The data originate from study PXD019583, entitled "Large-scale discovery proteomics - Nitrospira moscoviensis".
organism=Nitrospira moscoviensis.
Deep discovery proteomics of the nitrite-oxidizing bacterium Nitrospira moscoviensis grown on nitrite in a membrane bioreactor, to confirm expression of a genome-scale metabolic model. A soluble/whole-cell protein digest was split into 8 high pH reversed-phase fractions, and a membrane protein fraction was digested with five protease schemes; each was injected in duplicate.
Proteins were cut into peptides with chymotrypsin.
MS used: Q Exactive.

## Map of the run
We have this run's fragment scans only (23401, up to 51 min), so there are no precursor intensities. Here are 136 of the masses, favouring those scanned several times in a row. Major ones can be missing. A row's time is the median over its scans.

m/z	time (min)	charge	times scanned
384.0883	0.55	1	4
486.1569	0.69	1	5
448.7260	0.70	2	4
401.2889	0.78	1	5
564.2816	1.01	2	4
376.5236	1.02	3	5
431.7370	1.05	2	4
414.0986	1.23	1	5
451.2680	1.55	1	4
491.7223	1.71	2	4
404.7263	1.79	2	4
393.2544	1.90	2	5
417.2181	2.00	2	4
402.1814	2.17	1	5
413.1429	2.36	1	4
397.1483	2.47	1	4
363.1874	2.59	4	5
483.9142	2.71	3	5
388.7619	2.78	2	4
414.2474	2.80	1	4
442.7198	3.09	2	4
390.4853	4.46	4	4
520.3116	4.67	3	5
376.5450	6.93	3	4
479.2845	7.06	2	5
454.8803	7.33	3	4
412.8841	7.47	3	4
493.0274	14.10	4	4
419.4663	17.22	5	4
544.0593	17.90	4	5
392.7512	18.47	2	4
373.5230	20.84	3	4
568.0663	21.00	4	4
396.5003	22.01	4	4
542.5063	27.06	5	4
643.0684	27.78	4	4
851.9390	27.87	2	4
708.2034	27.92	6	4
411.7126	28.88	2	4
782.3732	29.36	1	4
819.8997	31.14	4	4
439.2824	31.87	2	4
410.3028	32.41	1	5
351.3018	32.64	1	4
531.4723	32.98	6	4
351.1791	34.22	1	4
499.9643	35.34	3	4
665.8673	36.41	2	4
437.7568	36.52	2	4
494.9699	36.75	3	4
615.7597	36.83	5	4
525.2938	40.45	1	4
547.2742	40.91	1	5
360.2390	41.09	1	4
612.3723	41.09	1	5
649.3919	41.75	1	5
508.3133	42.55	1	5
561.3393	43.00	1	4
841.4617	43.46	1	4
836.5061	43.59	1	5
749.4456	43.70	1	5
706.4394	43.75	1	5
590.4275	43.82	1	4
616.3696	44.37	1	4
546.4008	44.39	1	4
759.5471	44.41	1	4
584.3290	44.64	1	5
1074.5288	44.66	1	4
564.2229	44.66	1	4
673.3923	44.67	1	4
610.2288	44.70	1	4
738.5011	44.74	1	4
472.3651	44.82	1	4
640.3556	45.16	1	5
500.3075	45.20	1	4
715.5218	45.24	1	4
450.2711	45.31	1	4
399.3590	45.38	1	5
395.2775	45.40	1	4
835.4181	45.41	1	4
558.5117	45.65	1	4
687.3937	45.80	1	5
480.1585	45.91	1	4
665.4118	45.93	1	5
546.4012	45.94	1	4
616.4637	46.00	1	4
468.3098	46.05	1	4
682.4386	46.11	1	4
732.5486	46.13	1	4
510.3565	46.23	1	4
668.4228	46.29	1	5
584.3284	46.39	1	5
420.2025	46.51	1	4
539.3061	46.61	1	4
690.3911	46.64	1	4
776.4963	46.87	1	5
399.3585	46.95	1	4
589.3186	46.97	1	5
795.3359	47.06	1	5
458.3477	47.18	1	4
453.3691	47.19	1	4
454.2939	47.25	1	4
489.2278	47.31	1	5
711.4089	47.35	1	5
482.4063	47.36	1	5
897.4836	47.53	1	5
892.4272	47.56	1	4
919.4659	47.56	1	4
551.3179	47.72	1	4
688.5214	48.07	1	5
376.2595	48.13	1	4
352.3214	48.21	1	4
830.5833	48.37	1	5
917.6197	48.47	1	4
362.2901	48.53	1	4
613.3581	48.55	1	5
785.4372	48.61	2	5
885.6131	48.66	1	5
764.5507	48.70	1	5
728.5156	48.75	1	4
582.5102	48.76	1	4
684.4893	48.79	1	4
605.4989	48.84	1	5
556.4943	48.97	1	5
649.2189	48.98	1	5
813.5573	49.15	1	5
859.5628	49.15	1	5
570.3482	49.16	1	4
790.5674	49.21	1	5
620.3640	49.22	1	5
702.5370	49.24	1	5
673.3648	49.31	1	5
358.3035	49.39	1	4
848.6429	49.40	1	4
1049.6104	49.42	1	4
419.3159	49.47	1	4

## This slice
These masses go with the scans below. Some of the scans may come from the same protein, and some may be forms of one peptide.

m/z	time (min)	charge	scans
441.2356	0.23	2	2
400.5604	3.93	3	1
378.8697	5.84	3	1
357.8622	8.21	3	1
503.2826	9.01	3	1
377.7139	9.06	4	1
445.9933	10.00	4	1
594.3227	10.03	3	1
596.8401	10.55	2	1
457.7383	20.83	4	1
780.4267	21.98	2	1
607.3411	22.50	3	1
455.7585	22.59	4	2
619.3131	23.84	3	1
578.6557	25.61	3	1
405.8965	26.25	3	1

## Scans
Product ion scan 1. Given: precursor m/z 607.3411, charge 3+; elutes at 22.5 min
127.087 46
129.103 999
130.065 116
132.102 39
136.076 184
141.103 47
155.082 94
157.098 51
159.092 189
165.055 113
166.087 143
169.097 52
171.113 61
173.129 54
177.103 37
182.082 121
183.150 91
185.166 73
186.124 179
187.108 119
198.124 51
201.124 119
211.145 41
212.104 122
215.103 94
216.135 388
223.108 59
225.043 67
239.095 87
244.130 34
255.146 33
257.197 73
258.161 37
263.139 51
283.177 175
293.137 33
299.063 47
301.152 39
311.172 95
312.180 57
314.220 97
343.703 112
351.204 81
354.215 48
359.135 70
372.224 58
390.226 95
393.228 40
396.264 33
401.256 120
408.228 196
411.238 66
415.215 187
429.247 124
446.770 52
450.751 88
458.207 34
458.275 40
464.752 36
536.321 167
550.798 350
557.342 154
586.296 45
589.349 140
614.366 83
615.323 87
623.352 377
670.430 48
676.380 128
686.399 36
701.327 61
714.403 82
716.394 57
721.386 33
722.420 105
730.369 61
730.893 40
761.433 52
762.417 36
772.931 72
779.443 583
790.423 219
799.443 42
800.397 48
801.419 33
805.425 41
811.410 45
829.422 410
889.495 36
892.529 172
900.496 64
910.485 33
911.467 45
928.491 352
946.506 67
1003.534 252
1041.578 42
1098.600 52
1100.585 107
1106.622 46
Proposed sequence: KKGDWVDVIGVSKGKGF (very high, 99%)
Protein: Large ribosomal subunit protein uL3 (rplC, A0A0K2G9U3)
Annotated peaks: 129.103 -> b2++ | 157.098 -> int(GV) | 159.092 -> immonium W | 166.087 -> y1 | 169.097 -> int(VS-H2O) | 171.113 -> int(IG) | 186.124 -> int(KG) | 187.108 -> int(VS) | 198.124 -> int(SK-H2O) | 215.103 -> int(VD) | 216.135 -> int(SK) | 223.108 -> y2 | 244.130 -> int(GVS) | 257.197 -> b2 | 301.152 -> int(KGD) | 312.180 -> y6++ | 314.220 -> b3 | 351.204 -> y3 | 359.135 -> int(GDW) | 372.224 -> int(GVSK) | 390.226 -> y8++ | 408.228 -> y4 | 411.238 -> b4-H2O | 415.215 -> b7++ | 429.247 -> b4 | 446.770 -> y9++ | 458.207 -> int(GDWV) | 464.752 -> b8++ | 536.321 -> y5 | 615.323 -> b5 | 623.352 -> y6 | 686.399 -> a6 | 714.403 -> b6 | 722.420 -> y7 | 761.433 -> y8-H2O | 762.417 -> y8-NH3 | 779.443 -> y8 | 811.410 -> b7-H2O | 829.422 -> b7 | 892.529 -> y9 | 900.496 -> a8 | 910.485 -> b8-H2O | 911.467 -> b8-NH3 | 928.491 -> b8 | 1041.578 -> b9 | 1098.600 -> b10 | 1106.622 -> y11

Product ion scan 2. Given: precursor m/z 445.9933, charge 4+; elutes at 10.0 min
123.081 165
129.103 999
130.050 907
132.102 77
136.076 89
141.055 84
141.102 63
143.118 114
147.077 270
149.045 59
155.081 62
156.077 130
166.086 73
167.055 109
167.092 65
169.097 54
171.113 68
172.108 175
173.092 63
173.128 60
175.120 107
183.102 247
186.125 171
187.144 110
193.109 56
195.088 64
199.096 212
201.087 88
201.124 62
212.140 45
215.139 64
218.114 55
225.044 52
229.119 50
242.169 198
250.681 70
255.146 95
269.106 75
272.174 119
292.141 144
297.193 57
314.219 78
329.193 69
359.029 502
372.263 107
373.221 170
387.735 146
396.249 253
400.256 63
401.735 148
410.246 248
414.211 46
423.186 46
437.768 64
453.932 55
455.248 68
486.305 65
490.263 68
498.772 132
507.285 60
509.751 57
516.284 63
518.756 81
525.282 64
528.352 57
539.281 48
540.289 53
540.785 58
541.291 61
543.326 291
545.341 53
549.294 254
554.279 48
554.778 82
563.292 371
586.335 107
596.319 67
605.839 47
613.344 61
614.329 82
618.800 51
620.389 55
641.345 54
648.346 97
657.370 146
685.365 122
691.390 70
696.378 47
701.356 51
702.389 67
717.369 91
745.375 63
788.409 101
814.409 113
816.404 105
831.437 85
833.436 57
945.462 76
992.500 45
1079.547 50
Proposed sequence: KGKTLPGHMGAERVTAQ (very high, 99%)
Protein: Large ribosomal subunit protein uL3 (rplC, A0A0K2G9U3)
Annotated peaks: 130.050 -> y1-NH3 | 147.077 -> y1 | 169.097 -> b2-NH3 | 186.125 -> b2 | 201.087 -> y2-NH3 | 218.114 -> y2 | 292.141 -> int(PGH) | 297.193 -> b3-NH3 | 314.219 -> b3 | 400.256 -> int(GKTL) | 401.735 -> b8-NH3++ | 410.246 -> b8++ | 414.211 -> int(GAER) | 455.248 -> b13+++ | 528.352 -> b5 | 618.800 -> y12-NH3++ | 685.365 -> y6-H2O | 814.409 -> y8-NH3 | 831.437 -> y8

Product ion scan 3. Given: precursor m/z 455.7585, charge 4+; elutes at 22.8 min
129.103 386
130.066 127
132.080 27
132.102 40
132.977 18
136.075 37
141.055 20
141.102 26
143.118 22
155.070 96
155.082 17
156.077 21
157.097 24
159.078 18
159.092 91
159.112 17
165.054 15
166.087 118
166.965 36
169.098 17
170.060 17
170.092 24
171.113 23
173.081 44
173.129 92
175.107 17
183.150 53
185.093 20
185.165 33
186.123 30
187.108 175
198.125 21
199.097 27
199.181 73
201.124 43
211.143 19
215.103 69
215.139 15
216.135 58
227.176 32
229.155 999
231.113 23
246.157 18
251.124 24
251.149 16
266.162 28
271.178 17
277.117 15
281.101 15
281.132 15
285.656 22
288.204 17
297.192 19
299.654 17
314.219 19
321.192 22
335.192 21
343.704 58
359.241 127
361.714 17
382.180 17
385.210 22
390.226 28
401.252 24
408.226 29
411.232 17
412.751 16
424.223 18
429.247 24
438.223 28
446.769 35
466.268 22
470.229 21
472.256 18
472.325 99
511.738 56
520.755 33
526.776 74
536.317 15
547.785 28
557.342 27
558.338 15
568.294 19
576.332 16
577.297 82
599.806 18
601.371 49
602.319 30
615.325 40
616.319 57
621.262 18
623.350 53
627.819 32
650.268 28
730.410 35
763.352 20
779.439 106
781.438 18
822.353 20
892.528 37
Same neutral mass as scan 1, in a different charge state and at about the same time. Recurring here: scan 1's y1, y4, y5, y6, y8, y8++, y9 and y9++.
Proposed sequence: KKGDWVDVIGVSKGKGF (very high, 99%)
Protein: Large ribosomal subunit protein uL3 (rplC, A0A0K2G9U3)
Annotated peaks: 129.103 -> b2++ | 159.092 -> immonium W | 166.087 -> y1 | 297.192 -> b3-NH3 | 299.654 -> b5-NH3++ | 314.219 -> b3 | 361.714 -> y7++ | 385.210 -> int(DVIG) | 390.226 -> y8++ | 401.252 -> a4 | 408.226 -> y4 | 411.232 -> b4-H2O | 429.247 -> b4 | 446.769 -> y9++ | 536.317 -> y5 | 615.325 -> b5 | 623.350 -> y6 | 779.439 -> y8 | 892.528 -> y9

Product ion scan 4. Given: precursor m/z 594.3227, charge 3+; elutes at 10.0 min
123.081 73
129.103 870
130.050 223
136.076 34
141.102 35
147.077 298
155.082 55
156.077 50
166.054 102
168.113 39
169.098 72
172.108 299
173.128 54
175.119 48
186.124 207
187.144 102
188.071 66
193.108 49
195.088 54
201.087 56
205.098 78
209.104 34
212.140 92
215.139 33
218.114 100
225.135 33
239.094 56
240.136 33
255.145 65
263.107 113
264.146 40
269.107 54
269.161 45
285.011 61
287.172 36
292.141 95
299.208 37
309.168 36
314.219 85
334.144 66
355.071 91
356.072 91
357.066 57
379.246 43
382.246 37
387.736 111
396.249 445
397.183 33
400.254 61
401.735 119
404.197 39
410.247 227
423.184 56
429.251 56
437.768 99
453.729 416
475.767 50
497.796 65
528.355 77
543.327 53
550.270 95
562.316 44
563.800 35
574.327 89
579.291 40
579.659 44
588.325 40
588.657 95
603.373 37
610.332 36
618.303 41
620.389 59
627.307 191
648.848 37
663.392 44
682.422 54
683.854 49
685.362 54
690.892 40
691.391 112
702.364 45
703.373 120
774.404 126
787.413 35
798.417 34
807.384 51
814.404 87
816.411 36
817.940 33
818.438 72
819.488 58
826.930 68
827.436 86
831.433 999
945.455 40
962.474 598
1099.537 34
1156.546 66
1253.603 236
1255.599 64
Same neutral mass as scan 2, at another charge and at about the same time. The peaks in common include scan 2's b2, b3, b5, b8++, y1, y2 and y8.
Proposed sequence: KGKTLPGHMGAERVTAQ (very high, 99%)
Protein: Large ribosomal subunit protein uL3 (rplC, A0A0K2G9U3)
Annotated peaks: 130.050 -> y1-NH3 | 147.077 -> y1 | 155.082 -> int(PG) | 168.113 -> b2-H2O | 169.098 -> b2-NH3 | 186.124 -> b2 | 187.144 -> int(TL-CO) | 195.088 -> int(GH) | 201.087 -> y2-NH3 | 215.139 -> int(TL) | 218.114 -> y2 | 269.107 -> int(HM) | 269.161 -> int(GKT-H2O) | 287.172 -> int(GKT) | 292.141 -> int(PGH) | 314.219 -> b3 | 400.254 -> int(GKTL) | 401.735 -> b8-NH3++ | 410.247 -> b8++ | 423.184 -> int(PGHM) | 475.767 -> b9++ | 528.355 -> b5 | 550.270 -> y10++ | 574.327 -> y5 | 588.325 -> p-H2O+++ | 588.657 -> p-NH3+++ | 618.303 -> y12-H2O++ | 627.307 -> y12++ | 682.422 -> b7 | 683.854 -> y13++ | 685.362 -> y6-H2O | 703.373 -> y6 | 774.404 -> y7 | 798.417 -> y15++ | 814.404 -> y8-NH3 | 817.940 -> b16++ | 819.488 -> b8 | 826.930 -> y16++ | 827.436 -> y16++ isotope | 831.433 -> y8 | 945.455 -> y9-NH3 | 962.474 -> y9 | 1099.537 -> y10 | 1156.546 -> y11 | 1253.603 -> y12

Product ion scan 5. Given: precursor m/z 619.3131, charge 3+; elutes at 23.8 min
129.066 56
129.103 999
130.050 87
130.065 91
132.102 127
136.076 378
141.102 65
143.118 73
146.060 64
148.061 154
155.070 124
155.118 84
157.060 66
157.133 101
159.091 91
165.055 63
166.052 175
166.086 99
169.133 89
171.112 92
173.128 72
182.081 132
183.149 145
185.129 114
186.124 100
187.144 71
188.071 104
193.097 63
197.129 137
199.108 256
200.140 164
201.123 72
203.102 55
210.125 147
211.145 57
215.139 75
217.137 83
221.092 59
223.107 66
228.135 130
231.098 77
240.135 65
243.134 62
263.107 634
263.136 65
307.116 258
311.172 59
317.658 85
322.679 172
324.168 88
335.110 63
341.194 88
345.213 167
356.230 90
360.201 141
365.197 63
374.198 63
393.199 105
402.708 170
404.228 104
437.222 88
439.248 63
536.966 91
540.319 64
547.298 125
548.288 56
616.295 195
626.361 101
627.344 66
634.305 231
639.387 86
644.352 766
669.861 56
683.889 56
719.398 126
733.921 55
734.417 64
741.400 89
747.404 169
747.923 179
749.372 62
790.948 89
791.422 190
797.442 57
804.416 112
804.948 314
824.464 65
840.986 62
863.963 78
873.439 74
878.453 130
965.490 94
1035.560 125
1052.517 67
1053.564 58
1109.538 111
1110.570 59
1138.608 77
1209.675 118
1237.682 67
Proposed sequence: (fo)-HRAPGSIGSSSFPSRVW (moderate, 80%)
Protein: Large ribosomal subunit protein uL3 (rplC, A0A0K2G9U3), if the peptide is right
Annotated peaks: 159.091 -> immonium W | 317.658 -> b6++ | 322.679 -> y5++ | 341.194 -> int(PSR) | 365.197 -> b7-H2O++ | 374.198 -> b7++ | 393.199 -> b3 | 402.708 -> b8++ | 437.222 -> b9-H2O++ | 547.298 -> y4 | 616.295 -> b6-H2O | 634.305 -> b6 | 644.352 -> y5 | 791.422 -> y6 | 804.416 -> b8 | 873.439 -> b9-H2O | 878.453 -> y7 | 965.490 -> y8 | 1052.517 -> y9 | 1109.538 -> y10

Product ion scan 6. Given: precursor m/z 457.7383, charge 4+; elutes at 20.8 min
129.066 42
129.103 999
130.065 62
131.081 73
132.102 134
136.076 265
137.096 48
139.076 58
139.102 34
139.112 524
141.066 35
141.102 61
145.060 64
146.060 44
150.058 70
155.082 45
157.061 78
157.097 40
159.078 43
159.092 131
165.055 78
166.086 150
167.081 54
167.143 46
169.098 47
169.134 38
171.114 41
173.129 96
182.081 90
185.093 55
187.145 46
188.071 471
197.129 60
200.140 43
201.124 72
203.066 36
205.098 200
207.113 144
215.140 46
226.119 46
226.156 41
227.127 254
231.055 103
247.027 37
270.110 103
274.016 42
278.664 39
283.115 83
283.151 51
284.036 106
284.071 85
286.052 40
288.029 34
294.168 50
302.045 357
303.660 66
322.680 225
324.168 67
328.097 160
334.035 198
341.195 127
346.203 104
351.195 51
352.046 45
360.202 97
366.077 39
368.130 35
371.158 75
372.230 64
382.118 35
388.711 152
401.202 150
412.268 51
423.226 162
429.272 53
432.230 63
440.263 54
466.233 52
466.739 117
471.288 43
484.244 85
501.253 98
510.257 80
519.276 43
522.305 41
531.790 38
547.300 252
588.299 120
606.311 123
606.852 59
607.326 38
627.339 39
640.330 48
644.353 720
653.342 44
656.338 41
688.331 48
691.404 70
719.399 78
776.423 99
Proposed sequence: HRAPGSIGSSSFPSRVW (very high, 99%)
Protein: Large ribosomal subunit protein uL3 (rplC, A0A0K2G9U3)
Annotated peaks: 139.076 -> b2-NH3++ | 159.092 -> immonium W | 205.098 -> y1 | 226.119 -> int(APG) | 294.168 -> b2 | 303.660 -> b6++ | 322.680 -> y5++ | 341.195 -> int(PSR) | 351.195 -> b7-H2O++ | 360.202 -> b7++ | 388.711 -> b8++ | 423.226 -> b9-H2O++ | 432.230 -> b9++ | 440.263 -> int(PSRV) | 466.739 -> b10-H2O++ | 510.257 -> b11-H2O++ | 519.276 -> b5 | 547.300 -> y4 | 588.299 -> b6-H2O | 606.311 -> b6 | 644.353 -> y5 | 691.404 -> a7 | 719.399 -> b7 | 776.423 -> b8

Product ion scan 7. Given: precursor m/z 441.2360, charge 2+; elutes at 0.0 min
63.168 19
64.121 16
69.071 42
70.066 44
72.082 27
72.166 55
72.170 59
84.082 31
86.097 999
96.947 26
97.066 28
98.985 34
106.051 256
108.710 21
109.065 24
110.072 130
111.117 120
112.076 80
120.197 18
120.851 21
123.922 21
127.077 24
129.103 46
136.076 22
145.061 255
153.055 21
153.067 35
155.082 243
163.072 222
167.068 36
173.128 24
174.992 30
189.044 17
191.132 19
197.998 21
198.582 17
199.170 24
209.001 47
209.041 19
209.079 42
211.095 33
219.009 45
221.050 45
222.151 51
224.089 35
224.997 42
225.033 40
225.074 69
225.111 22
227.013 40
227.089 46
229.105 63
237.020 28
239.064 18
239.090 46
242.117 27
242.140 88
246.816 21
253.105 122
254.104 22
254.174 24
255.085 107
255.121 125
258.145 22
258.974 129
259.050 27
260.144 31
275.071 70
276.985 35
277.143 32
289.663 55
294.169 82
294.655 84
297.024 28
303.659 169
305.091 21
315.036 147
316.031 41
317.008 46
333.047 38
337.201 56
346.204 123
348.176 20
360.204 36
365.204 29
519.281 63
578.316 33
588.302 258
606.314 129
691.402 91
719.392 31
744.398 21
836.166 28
Relative to scan 6, this peptide measures about 946.47 Da lighter. Recurring here: that scan's b2, b5, b6, b6++, b7 and b7++.
Proposed sequence: HRAPGSIGS (very high, 99%)
Protein: Large ribosomal subunit protein uL3 (rplC, A0A0K2G9U3)
Annotated peaks: 70.066 -> immonium P | 86.097 -> immonium L/I | 106.051 -> y1 | 110.072 -> immonium H | 145.061 -> y2-H2O | 155.082 -> int(PG) | 163.072 -> y2 | 242.117 -> int(PGS) | 258.145 -> y3-H2O | 260.144 -> b5++ | 277.143 -> b2-NH3 | 294.169 -> b2 | 294.655 -> b6-H2O++ | 303.659 -> b6++ | 348.176 -> b3-NH3 | 360.204 -> b7++ | 365.204 -> b3 | 519.281 -> b5 | 578.316 -> a6 | 588.302 -> y7 | 606.314 -> b6 | 691.402 -> a7 | 719.392 -> b7 | 744.398 -> y8

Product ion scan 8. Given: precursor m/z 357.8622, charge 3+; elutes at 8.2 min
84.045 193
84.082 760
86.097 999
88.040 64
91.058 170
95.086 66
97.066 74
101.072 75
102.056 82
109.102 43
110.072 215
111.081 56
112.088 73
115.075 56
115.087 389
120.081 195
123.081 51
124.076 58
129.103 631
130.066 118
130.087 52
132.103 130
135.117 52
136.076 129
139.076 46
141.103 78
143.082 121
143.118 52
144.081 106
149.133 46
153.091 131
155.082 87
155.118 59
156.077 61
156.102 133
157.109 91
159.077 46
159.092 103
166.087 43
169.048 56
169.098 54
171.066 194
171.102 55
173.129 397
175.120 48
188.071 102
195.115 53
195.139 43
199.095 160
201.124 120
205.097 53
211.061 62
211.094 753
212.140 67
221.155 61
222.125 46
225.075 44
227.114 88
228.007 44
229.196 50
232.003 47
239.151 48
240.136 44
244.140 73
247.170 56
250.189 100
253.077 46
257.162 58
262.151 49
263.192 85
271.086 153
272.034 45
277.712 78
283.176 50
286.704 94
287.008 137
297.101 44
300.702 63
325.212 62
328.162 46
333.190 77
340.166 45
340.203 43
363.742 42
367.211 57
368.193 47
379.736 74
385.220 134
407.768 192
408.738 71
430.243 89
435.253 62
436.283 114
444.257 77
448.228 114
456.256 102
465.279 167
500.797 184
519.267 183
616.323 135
Proposed sequence: KQQAPASRW (high, 90%)
Protein: Large ribosomal subunit protein uL3 (rplC, A0A0K2G9U3)
Annotated peaks: 84.045 -> immonium Q-NH3 | 84.082 -> immonium K-NH3 | 101.072 -> immonium Q | 112.088 -> immonium R-NH3 | 159.092 -> immonium W | 205.097 -> y1 | 239.151 -> b2-H2O | 240.136 -> b2-NH3 | 257.162 -> b2 | 367.211 -> b3-H2O | 368.193 -> b3-NH3 | 385.220 -> b3 | 448.228 -> y3 | 456.256 -> b4 | 519.267 -> y4 | 616.323 -> y5

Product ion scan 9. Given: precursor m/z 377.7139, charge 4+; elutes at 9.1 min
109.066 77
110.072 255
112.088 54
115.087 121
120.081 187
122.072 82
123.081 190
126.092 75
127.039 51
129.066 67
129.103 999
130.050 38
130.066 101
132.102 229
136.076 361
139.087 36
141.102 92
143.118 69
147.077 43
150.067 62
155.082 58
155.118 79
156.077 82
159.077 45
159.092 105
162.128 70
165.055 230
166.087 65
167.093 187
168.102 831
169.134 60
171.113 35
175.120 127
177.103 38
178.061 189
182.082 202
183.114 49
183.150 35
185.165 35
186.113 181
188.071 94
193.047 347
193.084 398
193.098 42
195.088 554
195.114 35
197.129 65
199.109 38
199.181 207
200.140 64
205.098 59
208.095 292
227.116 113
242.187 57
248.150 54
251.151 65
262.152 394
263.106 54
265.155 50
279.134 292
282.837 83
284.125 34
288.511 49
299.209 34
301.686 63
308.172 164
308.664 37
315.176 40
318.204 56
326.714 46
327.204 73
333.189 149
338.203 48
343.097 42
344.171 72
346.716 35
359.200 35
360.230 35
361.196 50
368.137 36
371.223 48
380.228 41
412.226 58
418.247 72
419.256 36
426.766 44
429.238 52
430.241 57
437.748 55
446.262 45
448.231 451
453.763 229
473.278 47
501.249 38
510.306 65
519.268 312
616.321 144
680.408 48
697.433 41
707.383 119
Proposed sequence: GHLKKQQAPASRW with an M+1 precursor (very high, 99%)
Protein: Large ribosomal subunit protein uL3 (rplC, A0A0K2G9U3)
Annotated peaks: 110.072 -> immonium H | 112.088 -> immonium R-NH3 | 159.092 -> immonium W | 167.093 -> a2 | 195.088 -> b2 | 205.098 -> y1 | 308.172 -> b3 | 308.664 -> y5++ | 315.176 -> int(ASR) | 338.203 -> b6-NH3++ | 344.171 -> y2-NH3 | 346.716 -> b6++ | 361.196 -> y2 | 437.748 -> b8-NH3++ | 446.262 -> b8++ | 448.231 -> y3 | 519.268 -> y4 | 616.321 -> y5

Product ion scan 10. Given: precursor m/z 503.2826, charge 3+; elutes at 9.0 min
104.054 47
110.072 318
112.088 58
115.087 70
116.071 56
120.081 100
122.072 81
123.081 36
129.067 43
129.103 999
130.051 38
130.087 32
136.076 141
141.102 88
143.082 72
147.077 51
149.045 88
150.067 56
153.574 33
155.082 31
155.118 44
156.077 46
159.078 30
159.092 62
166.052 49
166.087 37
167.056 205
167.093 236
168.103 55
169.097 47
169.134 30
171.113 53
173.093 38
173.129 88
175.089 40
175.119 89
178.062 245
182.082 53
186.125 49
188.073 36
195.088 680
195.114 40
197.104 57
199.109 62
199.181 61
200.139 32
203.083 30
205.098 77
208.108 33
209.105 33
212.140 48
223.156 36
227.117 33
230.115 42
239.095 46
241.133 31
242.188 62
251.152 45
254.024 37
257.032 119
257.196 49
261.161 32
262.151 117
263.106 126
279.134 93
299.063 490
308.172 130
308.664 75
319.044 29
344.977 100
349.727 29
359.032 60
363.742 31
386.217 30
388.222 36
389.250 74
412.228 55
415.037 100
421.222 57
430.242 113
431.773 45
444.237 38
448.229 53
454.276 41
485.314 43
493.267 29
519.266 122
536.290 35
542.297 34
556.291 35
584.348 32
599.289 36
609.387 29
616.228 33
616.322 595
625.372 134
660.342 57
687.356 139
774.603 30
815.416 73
Proposed sequence: GHLKKQQAPASRW with an M+1 precursor (very high, 99%)
Protein: Large ribosomal subunit protein uL3 (rplC, A0A0K2G9U3)
Annotated peaks: 110.072 -> immonium H | 112.088 -> immonium R-NH3 | 159.092 -> immonium W | 167.093 -> a2 | 195.088 -> b2 | 205.098 -> y1 | 308.172 -> b3 | 308.664 -> y5++ | 412.228 -> int(PASR) | 448.229 -> y3 | 519.266 -> y4 | 536.290 -> y9++ | 599.289 -> y5-NH3 | 616.322 -> y5 | 687.356 -> y6 | 815.416 -> y7

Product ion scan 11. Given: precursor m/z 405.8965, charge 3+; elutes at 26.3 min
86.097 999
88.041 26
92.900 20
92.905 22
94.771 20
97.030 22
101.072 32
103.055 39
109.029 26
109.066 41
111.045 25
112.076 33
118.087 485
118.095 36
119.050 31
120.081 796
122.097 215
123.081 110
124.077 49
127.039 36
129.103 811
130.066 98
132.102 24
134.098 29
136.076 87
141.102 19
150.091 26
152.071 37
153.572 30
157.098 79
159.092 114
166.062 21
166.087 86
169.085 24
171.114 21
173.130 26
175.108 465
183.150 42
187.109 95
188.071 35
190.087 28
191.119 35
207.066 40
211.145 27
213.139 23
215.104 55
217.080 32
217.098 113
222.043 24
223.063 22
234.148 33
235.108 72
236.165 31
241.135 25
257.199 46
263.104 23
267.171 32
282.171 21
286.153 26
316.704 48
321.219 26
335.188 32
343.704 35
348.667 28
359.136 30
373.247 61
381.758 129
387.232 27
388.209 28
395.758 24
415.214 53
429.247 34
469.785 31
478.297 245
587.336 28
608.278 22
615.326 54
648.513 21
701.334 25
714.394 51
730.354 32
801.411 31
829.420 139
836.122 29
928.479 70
Against scan 1, the neutral mass is about 604.33 Da lighter. The peaks in common include scan 1's b2, b2++, b4, b5, b6, b7, b7++ and b8. Shifted by that mass: scan 1's y7 to 118.087 (y1 here), y8 to 175.108 (y2 here).
Proposed sequence: KKGDWVDVIGV (very high, 99%)
Protein: Large ribosomal subunit protein uL3 (rplC, A0A0K2G9U3)
Annotated peaks: 86.097 -> immonium L/I | 88.041 -> immonium D | 118.087 -> y1 | 129.103 -> b2++ | 157.098 -> y2-H2O | 159.092 -> immonium W | 171.114 -> int(IG) | 175.108 -> y2 | 187.109 -> int(VD-CO) | 215.104 -> int(VD) | 257.199 -> b2 | 286.153 -> int(WV) | 359.136 -> int(GDW) | 415.214 -> b7++ | 429.247 -> b4 | 615.326 -> b5 | 714.394 -> b6 | 829.420 -> b7 | 928.479 -> b8

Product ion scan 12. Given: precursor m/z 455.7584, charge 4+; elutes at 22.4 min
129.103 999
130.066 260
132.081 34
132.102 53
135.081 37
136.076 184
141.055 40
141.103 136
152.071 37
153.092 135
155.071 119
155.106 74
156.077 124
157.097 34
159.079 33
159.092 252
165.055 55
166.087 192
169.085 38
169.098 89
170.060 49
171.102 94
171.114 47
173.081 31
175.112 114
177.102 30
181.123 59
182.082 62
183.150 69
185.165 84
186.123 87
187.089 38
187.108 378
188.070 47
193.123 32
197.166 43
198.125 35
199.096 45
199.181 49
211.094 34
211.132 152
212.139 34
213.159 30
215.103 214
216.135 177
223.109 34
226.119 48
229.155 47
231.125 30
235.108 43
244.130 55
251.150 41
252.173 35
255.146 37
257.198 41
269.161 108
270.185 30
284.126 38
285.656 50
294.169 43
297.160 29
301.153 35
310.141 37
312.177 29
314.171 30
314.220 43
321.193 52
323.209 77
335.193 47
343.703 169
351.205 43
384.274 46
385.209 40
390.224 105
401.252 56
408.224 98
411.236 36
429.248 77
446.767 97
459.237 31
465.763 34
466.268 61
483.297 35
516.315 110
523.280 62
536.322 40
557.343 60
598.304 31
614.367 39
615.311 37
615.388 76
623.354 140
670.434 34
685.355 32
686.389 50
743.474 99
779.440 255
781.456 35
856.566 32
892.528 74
Same precursor as scan 3 and at about the same time. Shared peaks include scan 3's y1, y4, y5, y6, y8, y8++, y9 and y9++.
Proposed sequence: KKGDWVDVIGVSKGKGF (very high, 99%)
Protein: Large ribosomal subunit protein uL3 (rplC, A0A0K2G9U3)
Annotated peaks: 129.103 -> b2++ | 159.092 -> immonium W | 166.087 -> y1 | 223.109 -> y2 | 226.119 -> int(GVS-H2O) | 244.130 -> int(GVS) | 257.198 -> b2 | 270.185 -> int(VIG) | 301.153 -> int(KGD) | 312.177 -> y6++ | 314.171 -> int(VDV) | 314.220 -> b3 | 351.205 -> y3 | 385.209 -> int(DVIG) | 390.224 -> y8++ | 401.252 -> a4 | 408.224 -> y4 | 411.236 -> b4-H2O | 429.248 -> b4 | 446.767 -> y9++ | 536.322 -> y5 | 598.304 -> b5-NH3 | 623.354 -> y6 | 779.440 -> y8 | 892.528 -> y9

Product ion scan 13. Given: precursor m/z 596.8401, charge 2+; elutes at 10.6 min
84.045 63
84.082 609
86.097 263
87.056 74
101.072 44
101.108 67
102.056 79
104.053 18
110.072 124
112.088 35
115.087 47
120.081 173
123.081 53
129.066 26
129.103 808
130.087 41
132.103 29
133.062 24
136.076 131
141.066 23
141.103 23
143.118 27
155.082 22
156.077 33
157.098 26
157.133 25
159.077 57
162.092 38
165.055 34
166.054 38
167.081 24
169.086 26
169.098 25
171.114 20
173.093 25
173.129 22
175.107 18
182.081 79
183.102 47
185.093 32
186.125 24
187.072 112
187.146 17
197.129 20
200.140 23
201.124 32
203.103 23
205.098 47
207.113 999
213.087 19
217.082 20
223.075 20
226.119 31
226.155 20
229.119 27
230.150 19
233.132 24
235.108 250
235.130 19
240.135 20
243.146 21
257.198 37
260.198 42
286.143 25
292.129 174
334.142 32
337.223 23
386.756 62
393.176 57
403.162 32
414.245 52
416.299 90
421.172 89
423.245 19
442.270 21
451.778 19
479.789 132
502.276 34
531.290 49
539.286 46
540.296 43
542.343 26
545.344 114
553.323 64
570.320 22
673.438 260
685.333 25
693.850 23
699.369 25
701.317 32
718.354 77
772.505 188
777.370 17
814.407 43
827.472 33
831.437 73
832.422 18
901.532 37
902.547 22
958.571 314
Proposed sequence: SFGEVKERKL (very high, 99%)
Protein: Large ribosomal subunit protein uL3 (rplC, A0A0K2G9U3)
Annotated peaks: 84.045 -> immonium E-H2O | 84.082 -> immonium K-NH3 | 86.097 -> immonium L/I | 101.108 -> immonium K | 102.056 -> immonium E | 112.088 -> immonium R-NH3 | 120.081 -> immonium F | 132.103 -> y1 | 159.077 -> int(GE-CO) | 187.072 -> int(GE) | 201.124 -> int(EV-CO) | 205.098 -> int(FG) | 207.113 -> a2 | 229.119 -> int(EV) | 235.108 -> b2 | 260.198 -> y2 | 286.143 -> int(GEV) | 292.129 -> b3 | 334.142 -> int(FGE) | 337.223 -> y5++ | 386.756 -> y6++ | 393.176 -> a4 | 403.162 -> b4-H2O | 414.245 -> int(KER) | 416.299 -> y3 | 421.172 -> b4 | 442.270 -> y7-H2O++ | 479.789 -> y8++ | 531.290 -> b9++ | 542.343 -> int(KERK) | 545.344 -> y4 | 553.323 -> y9++ | 673.438 -> y5 | 772.505 -> y6 | 958.571 -> y8

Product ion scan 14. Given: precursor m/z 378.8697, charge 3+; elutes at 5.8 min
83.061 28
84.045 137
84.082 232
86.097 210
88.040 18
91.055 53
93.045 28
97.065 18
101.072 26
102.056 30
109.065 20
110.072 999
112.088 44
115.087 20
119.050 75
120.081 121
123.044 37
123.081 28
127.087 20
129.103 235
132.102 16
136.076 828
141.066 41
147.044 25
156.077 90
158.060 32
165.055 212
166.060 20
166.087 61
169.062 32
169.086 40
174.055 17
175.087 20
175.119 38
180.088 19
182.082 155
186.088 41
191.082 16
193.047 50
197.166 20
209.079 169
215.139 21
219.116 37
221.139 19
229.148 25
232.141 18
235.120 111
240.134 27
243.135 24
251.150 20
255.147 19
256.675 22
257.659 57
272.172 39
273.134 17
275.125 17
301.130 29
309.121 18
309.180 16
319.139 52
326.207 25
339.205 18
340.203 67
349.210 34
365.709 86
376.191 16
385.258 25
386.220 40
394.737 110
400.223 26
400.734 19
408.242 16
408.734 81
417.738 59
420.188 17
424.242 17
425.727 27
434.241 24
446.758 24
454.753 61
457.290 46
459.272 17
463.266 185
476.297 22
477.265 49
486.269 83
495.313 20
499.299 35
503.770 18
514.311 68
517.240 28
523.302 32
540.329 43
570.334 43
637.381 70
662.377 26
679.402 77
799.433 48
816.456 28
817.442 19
Proposed sequence: (pyro)-QGVVRRHHY (very high, 99%)
Protein: Large ribosomal subunit protein uL3 (rplC, A0A0K2G9U3)
Annotated peaks: 84.045 -> a1 | 101.072 -> immonium Q | 110.072 -> immonium H | 112.088 -> immonium R-NH3 | 136.076 -> immonium Y | 141.066 -> a2 | 169.062 -> b2 | 182.082 -> y1 | 240.134 -> a3 | 275.125 -> int(HH) | 301.130 -> y2-H2O | 319.139 -> y2 | 340.203 -> b6++ | 376.191 -> y5-NH3++ | 400.223 -> b7-NH3++ | 408.734 -> b7++ | 425.727 -> y6-NH3++ | 434.241 -> y6++ | 477.265 -> b8++ | 503.770 -> y8-NH3++ | 523.302 -> b5 | 662.377 -> b6-NH3 | 679.402 -> b6 | 799.433 -> b7-NH3 | 816.456 -> b7

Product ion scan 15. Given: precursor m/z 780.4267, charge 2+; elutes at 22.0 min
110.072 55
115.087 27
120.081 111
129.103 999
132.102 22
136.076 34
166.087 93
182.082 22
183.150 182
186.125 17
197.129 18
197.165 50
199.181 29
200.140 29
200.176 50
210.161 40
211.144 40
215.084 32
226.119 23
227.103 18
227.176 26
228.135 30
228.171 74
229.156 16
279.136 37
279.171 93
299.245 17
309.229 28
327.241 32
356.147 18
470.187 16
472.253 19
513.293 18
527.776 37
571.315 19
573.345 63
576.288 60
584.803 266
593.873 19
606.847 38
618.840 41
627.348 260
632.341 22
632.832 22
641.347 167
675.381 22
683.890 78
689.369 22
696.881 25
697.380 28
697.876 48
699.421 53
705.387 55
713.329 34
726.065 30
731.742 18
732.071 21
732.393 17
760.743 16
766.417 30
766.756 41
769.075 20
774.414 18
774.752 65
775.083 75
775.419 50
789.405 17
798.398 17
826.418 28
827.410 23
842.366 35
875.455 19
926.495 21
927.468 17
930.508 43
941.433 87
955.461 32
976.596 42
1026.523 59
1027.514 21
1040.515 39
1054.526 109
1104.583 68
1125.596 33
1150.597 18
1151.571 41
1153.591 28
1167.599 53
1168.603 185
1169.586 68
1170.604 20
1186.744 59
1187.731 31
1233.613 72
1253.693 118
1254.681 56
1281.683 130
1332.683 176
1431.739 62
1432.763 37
Proposed sequence: KVVESRPEENLLF (very high, 99%)
Protein: Large ribosomal subunit protein uL3 (rplC, A0A0K2G9U3)
Annotated peaks: 120.081 -> immonium F | 166.087 -> y1 | 200.176 -> a2 | 210.161 -> b2-H2O | 211.144 -> b2-NH3 | 228.171 -> b2 | 279.171 -> y2 | 299.245 -> a3 | 309.229 -> b3-H2O | 327.241 -> b3 | 356.147 -> int(PEE) | 470.187 -> int(PEEN) | 472.253 -> int(VESR) | 527.776 -> b9++ | 576.288 -> b10-NH3++ | 584.803 -> b10++ | 632.341 -> b11-H2O++ | 632.832 -> b11-NH3++ | 641.347 -> b11++ | 689.369 -> b12-NH3++ | 697.876 -> b12++ | 699.421 -> b6 | 1104.583 -> y9 | 1150.597 -> b10-H2O | 1151.571 -> b10-NH3 | 1168.603 -> b10 | 1233.613 -> y10 | 1253.693 -> a11 | 1281.683 -> b11 | 1332.683 -> y11 | 1431.739 -> y12

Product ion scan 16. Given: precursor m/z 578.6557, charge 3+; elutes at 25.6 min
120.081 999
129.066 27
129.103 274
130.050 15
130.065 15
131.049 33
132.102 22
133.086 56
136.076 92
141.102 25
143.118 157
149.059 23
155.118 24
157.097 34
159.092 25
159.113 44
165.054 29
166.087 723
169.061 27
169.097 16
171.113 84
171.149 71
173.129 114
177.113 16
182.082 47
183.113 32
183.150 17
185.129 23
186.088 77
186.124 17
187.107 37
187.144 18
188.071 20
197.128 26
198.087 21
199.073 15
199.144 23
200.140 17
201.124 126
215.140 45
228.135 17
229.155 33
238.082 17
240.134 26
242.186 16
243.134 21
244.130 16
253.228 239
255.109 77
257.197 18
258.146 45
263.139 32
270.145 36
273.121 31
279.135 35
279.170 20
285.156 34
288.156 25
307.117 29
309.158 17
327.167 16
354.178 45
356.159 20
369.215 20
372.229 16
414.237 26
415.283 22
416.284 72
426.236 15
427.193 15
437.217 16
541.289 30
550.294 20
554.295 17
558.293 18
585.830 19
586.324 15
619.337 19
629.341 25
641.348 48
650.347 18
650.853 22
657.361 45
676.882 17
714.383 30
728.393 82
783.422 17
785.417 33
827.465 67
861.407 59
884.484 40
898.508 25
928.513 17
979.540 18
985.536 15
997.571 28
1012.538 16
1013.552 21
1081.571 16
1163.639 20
Proposed sequence: KKDGEVAVGQSVTVGIF (very high, 99%)
Protein: Large ribosomal subunit protein uL3 (rplC, A0A0K2G9U3)
Annotated peaks: 120.081 -> immonium F | 129.103 -> b2++ | 143.118 -> int(VA-CO) | 157.097 -> int(VG) | 159.113 -> int(SV-CO) | 166.087 -> y1 | 169.097 -> int(SV-H2O) | 171.113 -> int(VA) | 173.129 -> int(VT-CO) | 183.113 -> int(VT-H2O) | 186.088 -> int(GQ) | 187.107 -> int(SV) | 201.124 -> int(VT) | 228.135 -> int(AVG) | 240.134 -> int(TVG-H2O) | 244.130 -> int(KD) | 255.109 -> int(GQS-H2O) | 257.197 -> b2 | 258.146 -> int(TVG) | 270.145 -> int(SVT-H2O) | 273.121 -> int(GQS) | 279.170 -> y2 | 285.156 -> int(VGQ) | 288.156 -> int(SVT) | 372.229 -> b3 | 414.237 -> b8++ | 541.289 -> b11-H2O++ | 550.294 -> b11++ | 558.293 -> b5 | 641.348 -> b13-H2O++ | 650.347 -> b13++ | 650.853 -> b13++ isotope | 657.361 -> b6 | 728.393 -> b7 | 827.465 -> b8 | 884.484 -> b9 | 1012.538 -> b10 | 1081.571 -> b11-H2O

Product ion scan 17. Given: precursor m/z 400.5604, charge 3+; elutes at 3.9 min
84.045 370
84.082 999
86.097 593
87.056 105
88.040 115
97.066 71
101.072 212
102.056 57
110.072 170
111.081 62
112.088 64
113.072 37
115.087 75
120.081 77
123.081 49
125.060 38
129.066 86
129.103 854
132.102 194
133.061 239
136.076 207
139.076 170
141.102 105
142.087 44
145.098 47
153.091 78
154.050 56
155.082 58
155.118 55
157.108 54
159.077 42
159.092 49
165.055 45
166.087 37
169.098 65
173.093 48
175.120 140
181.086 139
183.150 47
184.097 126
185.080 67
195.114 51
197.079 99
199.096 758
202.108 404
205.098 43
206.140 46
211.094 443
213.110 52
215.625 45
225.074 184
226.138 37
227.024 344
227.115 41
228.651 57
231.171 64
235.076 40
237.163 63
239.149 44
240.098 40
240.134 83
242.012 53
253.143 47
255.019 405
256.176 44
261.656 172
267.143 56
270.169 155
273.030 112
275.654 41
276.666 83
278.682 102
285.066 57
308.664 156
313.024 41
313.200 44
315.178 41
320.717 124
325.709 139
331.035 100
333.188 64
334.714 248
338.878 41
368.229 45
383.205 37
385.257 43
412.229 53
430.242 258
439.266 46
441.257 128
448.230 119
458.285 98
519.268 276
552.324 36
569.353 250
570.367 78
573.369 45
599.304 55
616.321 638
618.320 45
Compared with scan 8, the neutral mass is about 128.09 Da heavier. Recurring here: that scan's y1, y3, y4 and y5. Shifted by that mass: scan 8's b2 to 385.257 (b3 here).
Proposed sequence: KKQQAPASRW (high, 95%)
Protein: Large ribosomal subunit protein uL3 (rplC, A0A0K2G9U3)
Annotated peaks: 84.045 -> immonium Q-NH3 | 84.082 -> immonium K-NH3 | 101.072 -> immonium Q | 112.088 -> immonium R-NH3 | 129.103 -> b2++ | 159.092 -> immonium W | 205.098 -> y1 | 308.664 -> y5++ | 368.229 -> b3-NH3 | 385.257 -> b3 | 448.230 -> y3 | 519.268 -> y4 | 616.321 -> y5

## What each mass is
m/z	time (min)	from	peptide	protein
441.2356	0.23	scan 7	HRAPGSIGS	rplC
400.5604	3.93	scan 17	KKQQAPASRW	rplC
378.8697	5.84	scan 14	(pyro)-QGVVRRHHY	rplC
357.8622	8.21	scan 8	KQQAPASRW	rplC
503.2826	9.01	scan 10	GHLKKQQAPASRW with an M+1 precursor	rplC
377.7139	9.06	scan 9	GHLKKQQAPASRW with an M+1 precursor	rplC
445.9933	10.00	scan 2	KGKTLPGHMGAERVTAQ	rplC
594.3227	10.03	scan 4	KGKTLPGHMGAERVTAQ	rplC
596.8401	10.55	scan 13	SFGEVKERKL	rplC
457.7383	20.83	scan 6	HRAPGSIGSSSFPSRVW	rplC
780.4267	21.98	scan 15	KVVESRPEENLLF	rplC
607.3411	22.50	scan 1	KKGDWVDVIGVSKGKGF	rplC
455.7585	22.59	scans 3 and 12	KKGDWVDVIGVSKGKGF	rplC
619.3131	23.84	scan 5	(fo)-HRAPGSIGSSSFPSRVW (uncertain)	rplC, if the peptide is right
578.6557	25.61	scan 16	KKDGEVAVGQSVTVGIF	rplC
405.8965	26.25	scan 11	KKGDWVDVIGV	rplC

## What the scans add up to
- Scans 1, 2, 3, 4, 6, 7, 8, 9, 10, 11, 12, 13, 14, 15, 16 and 17: 12 peptides of Large ribosomal subunit protein uL3 (rplC, A0A0K2G9U3). These scans cover residues 51-60, 66-78, 83-125, 137-170 and 173-185 of its 206 residues. Scan 5 may belong here too.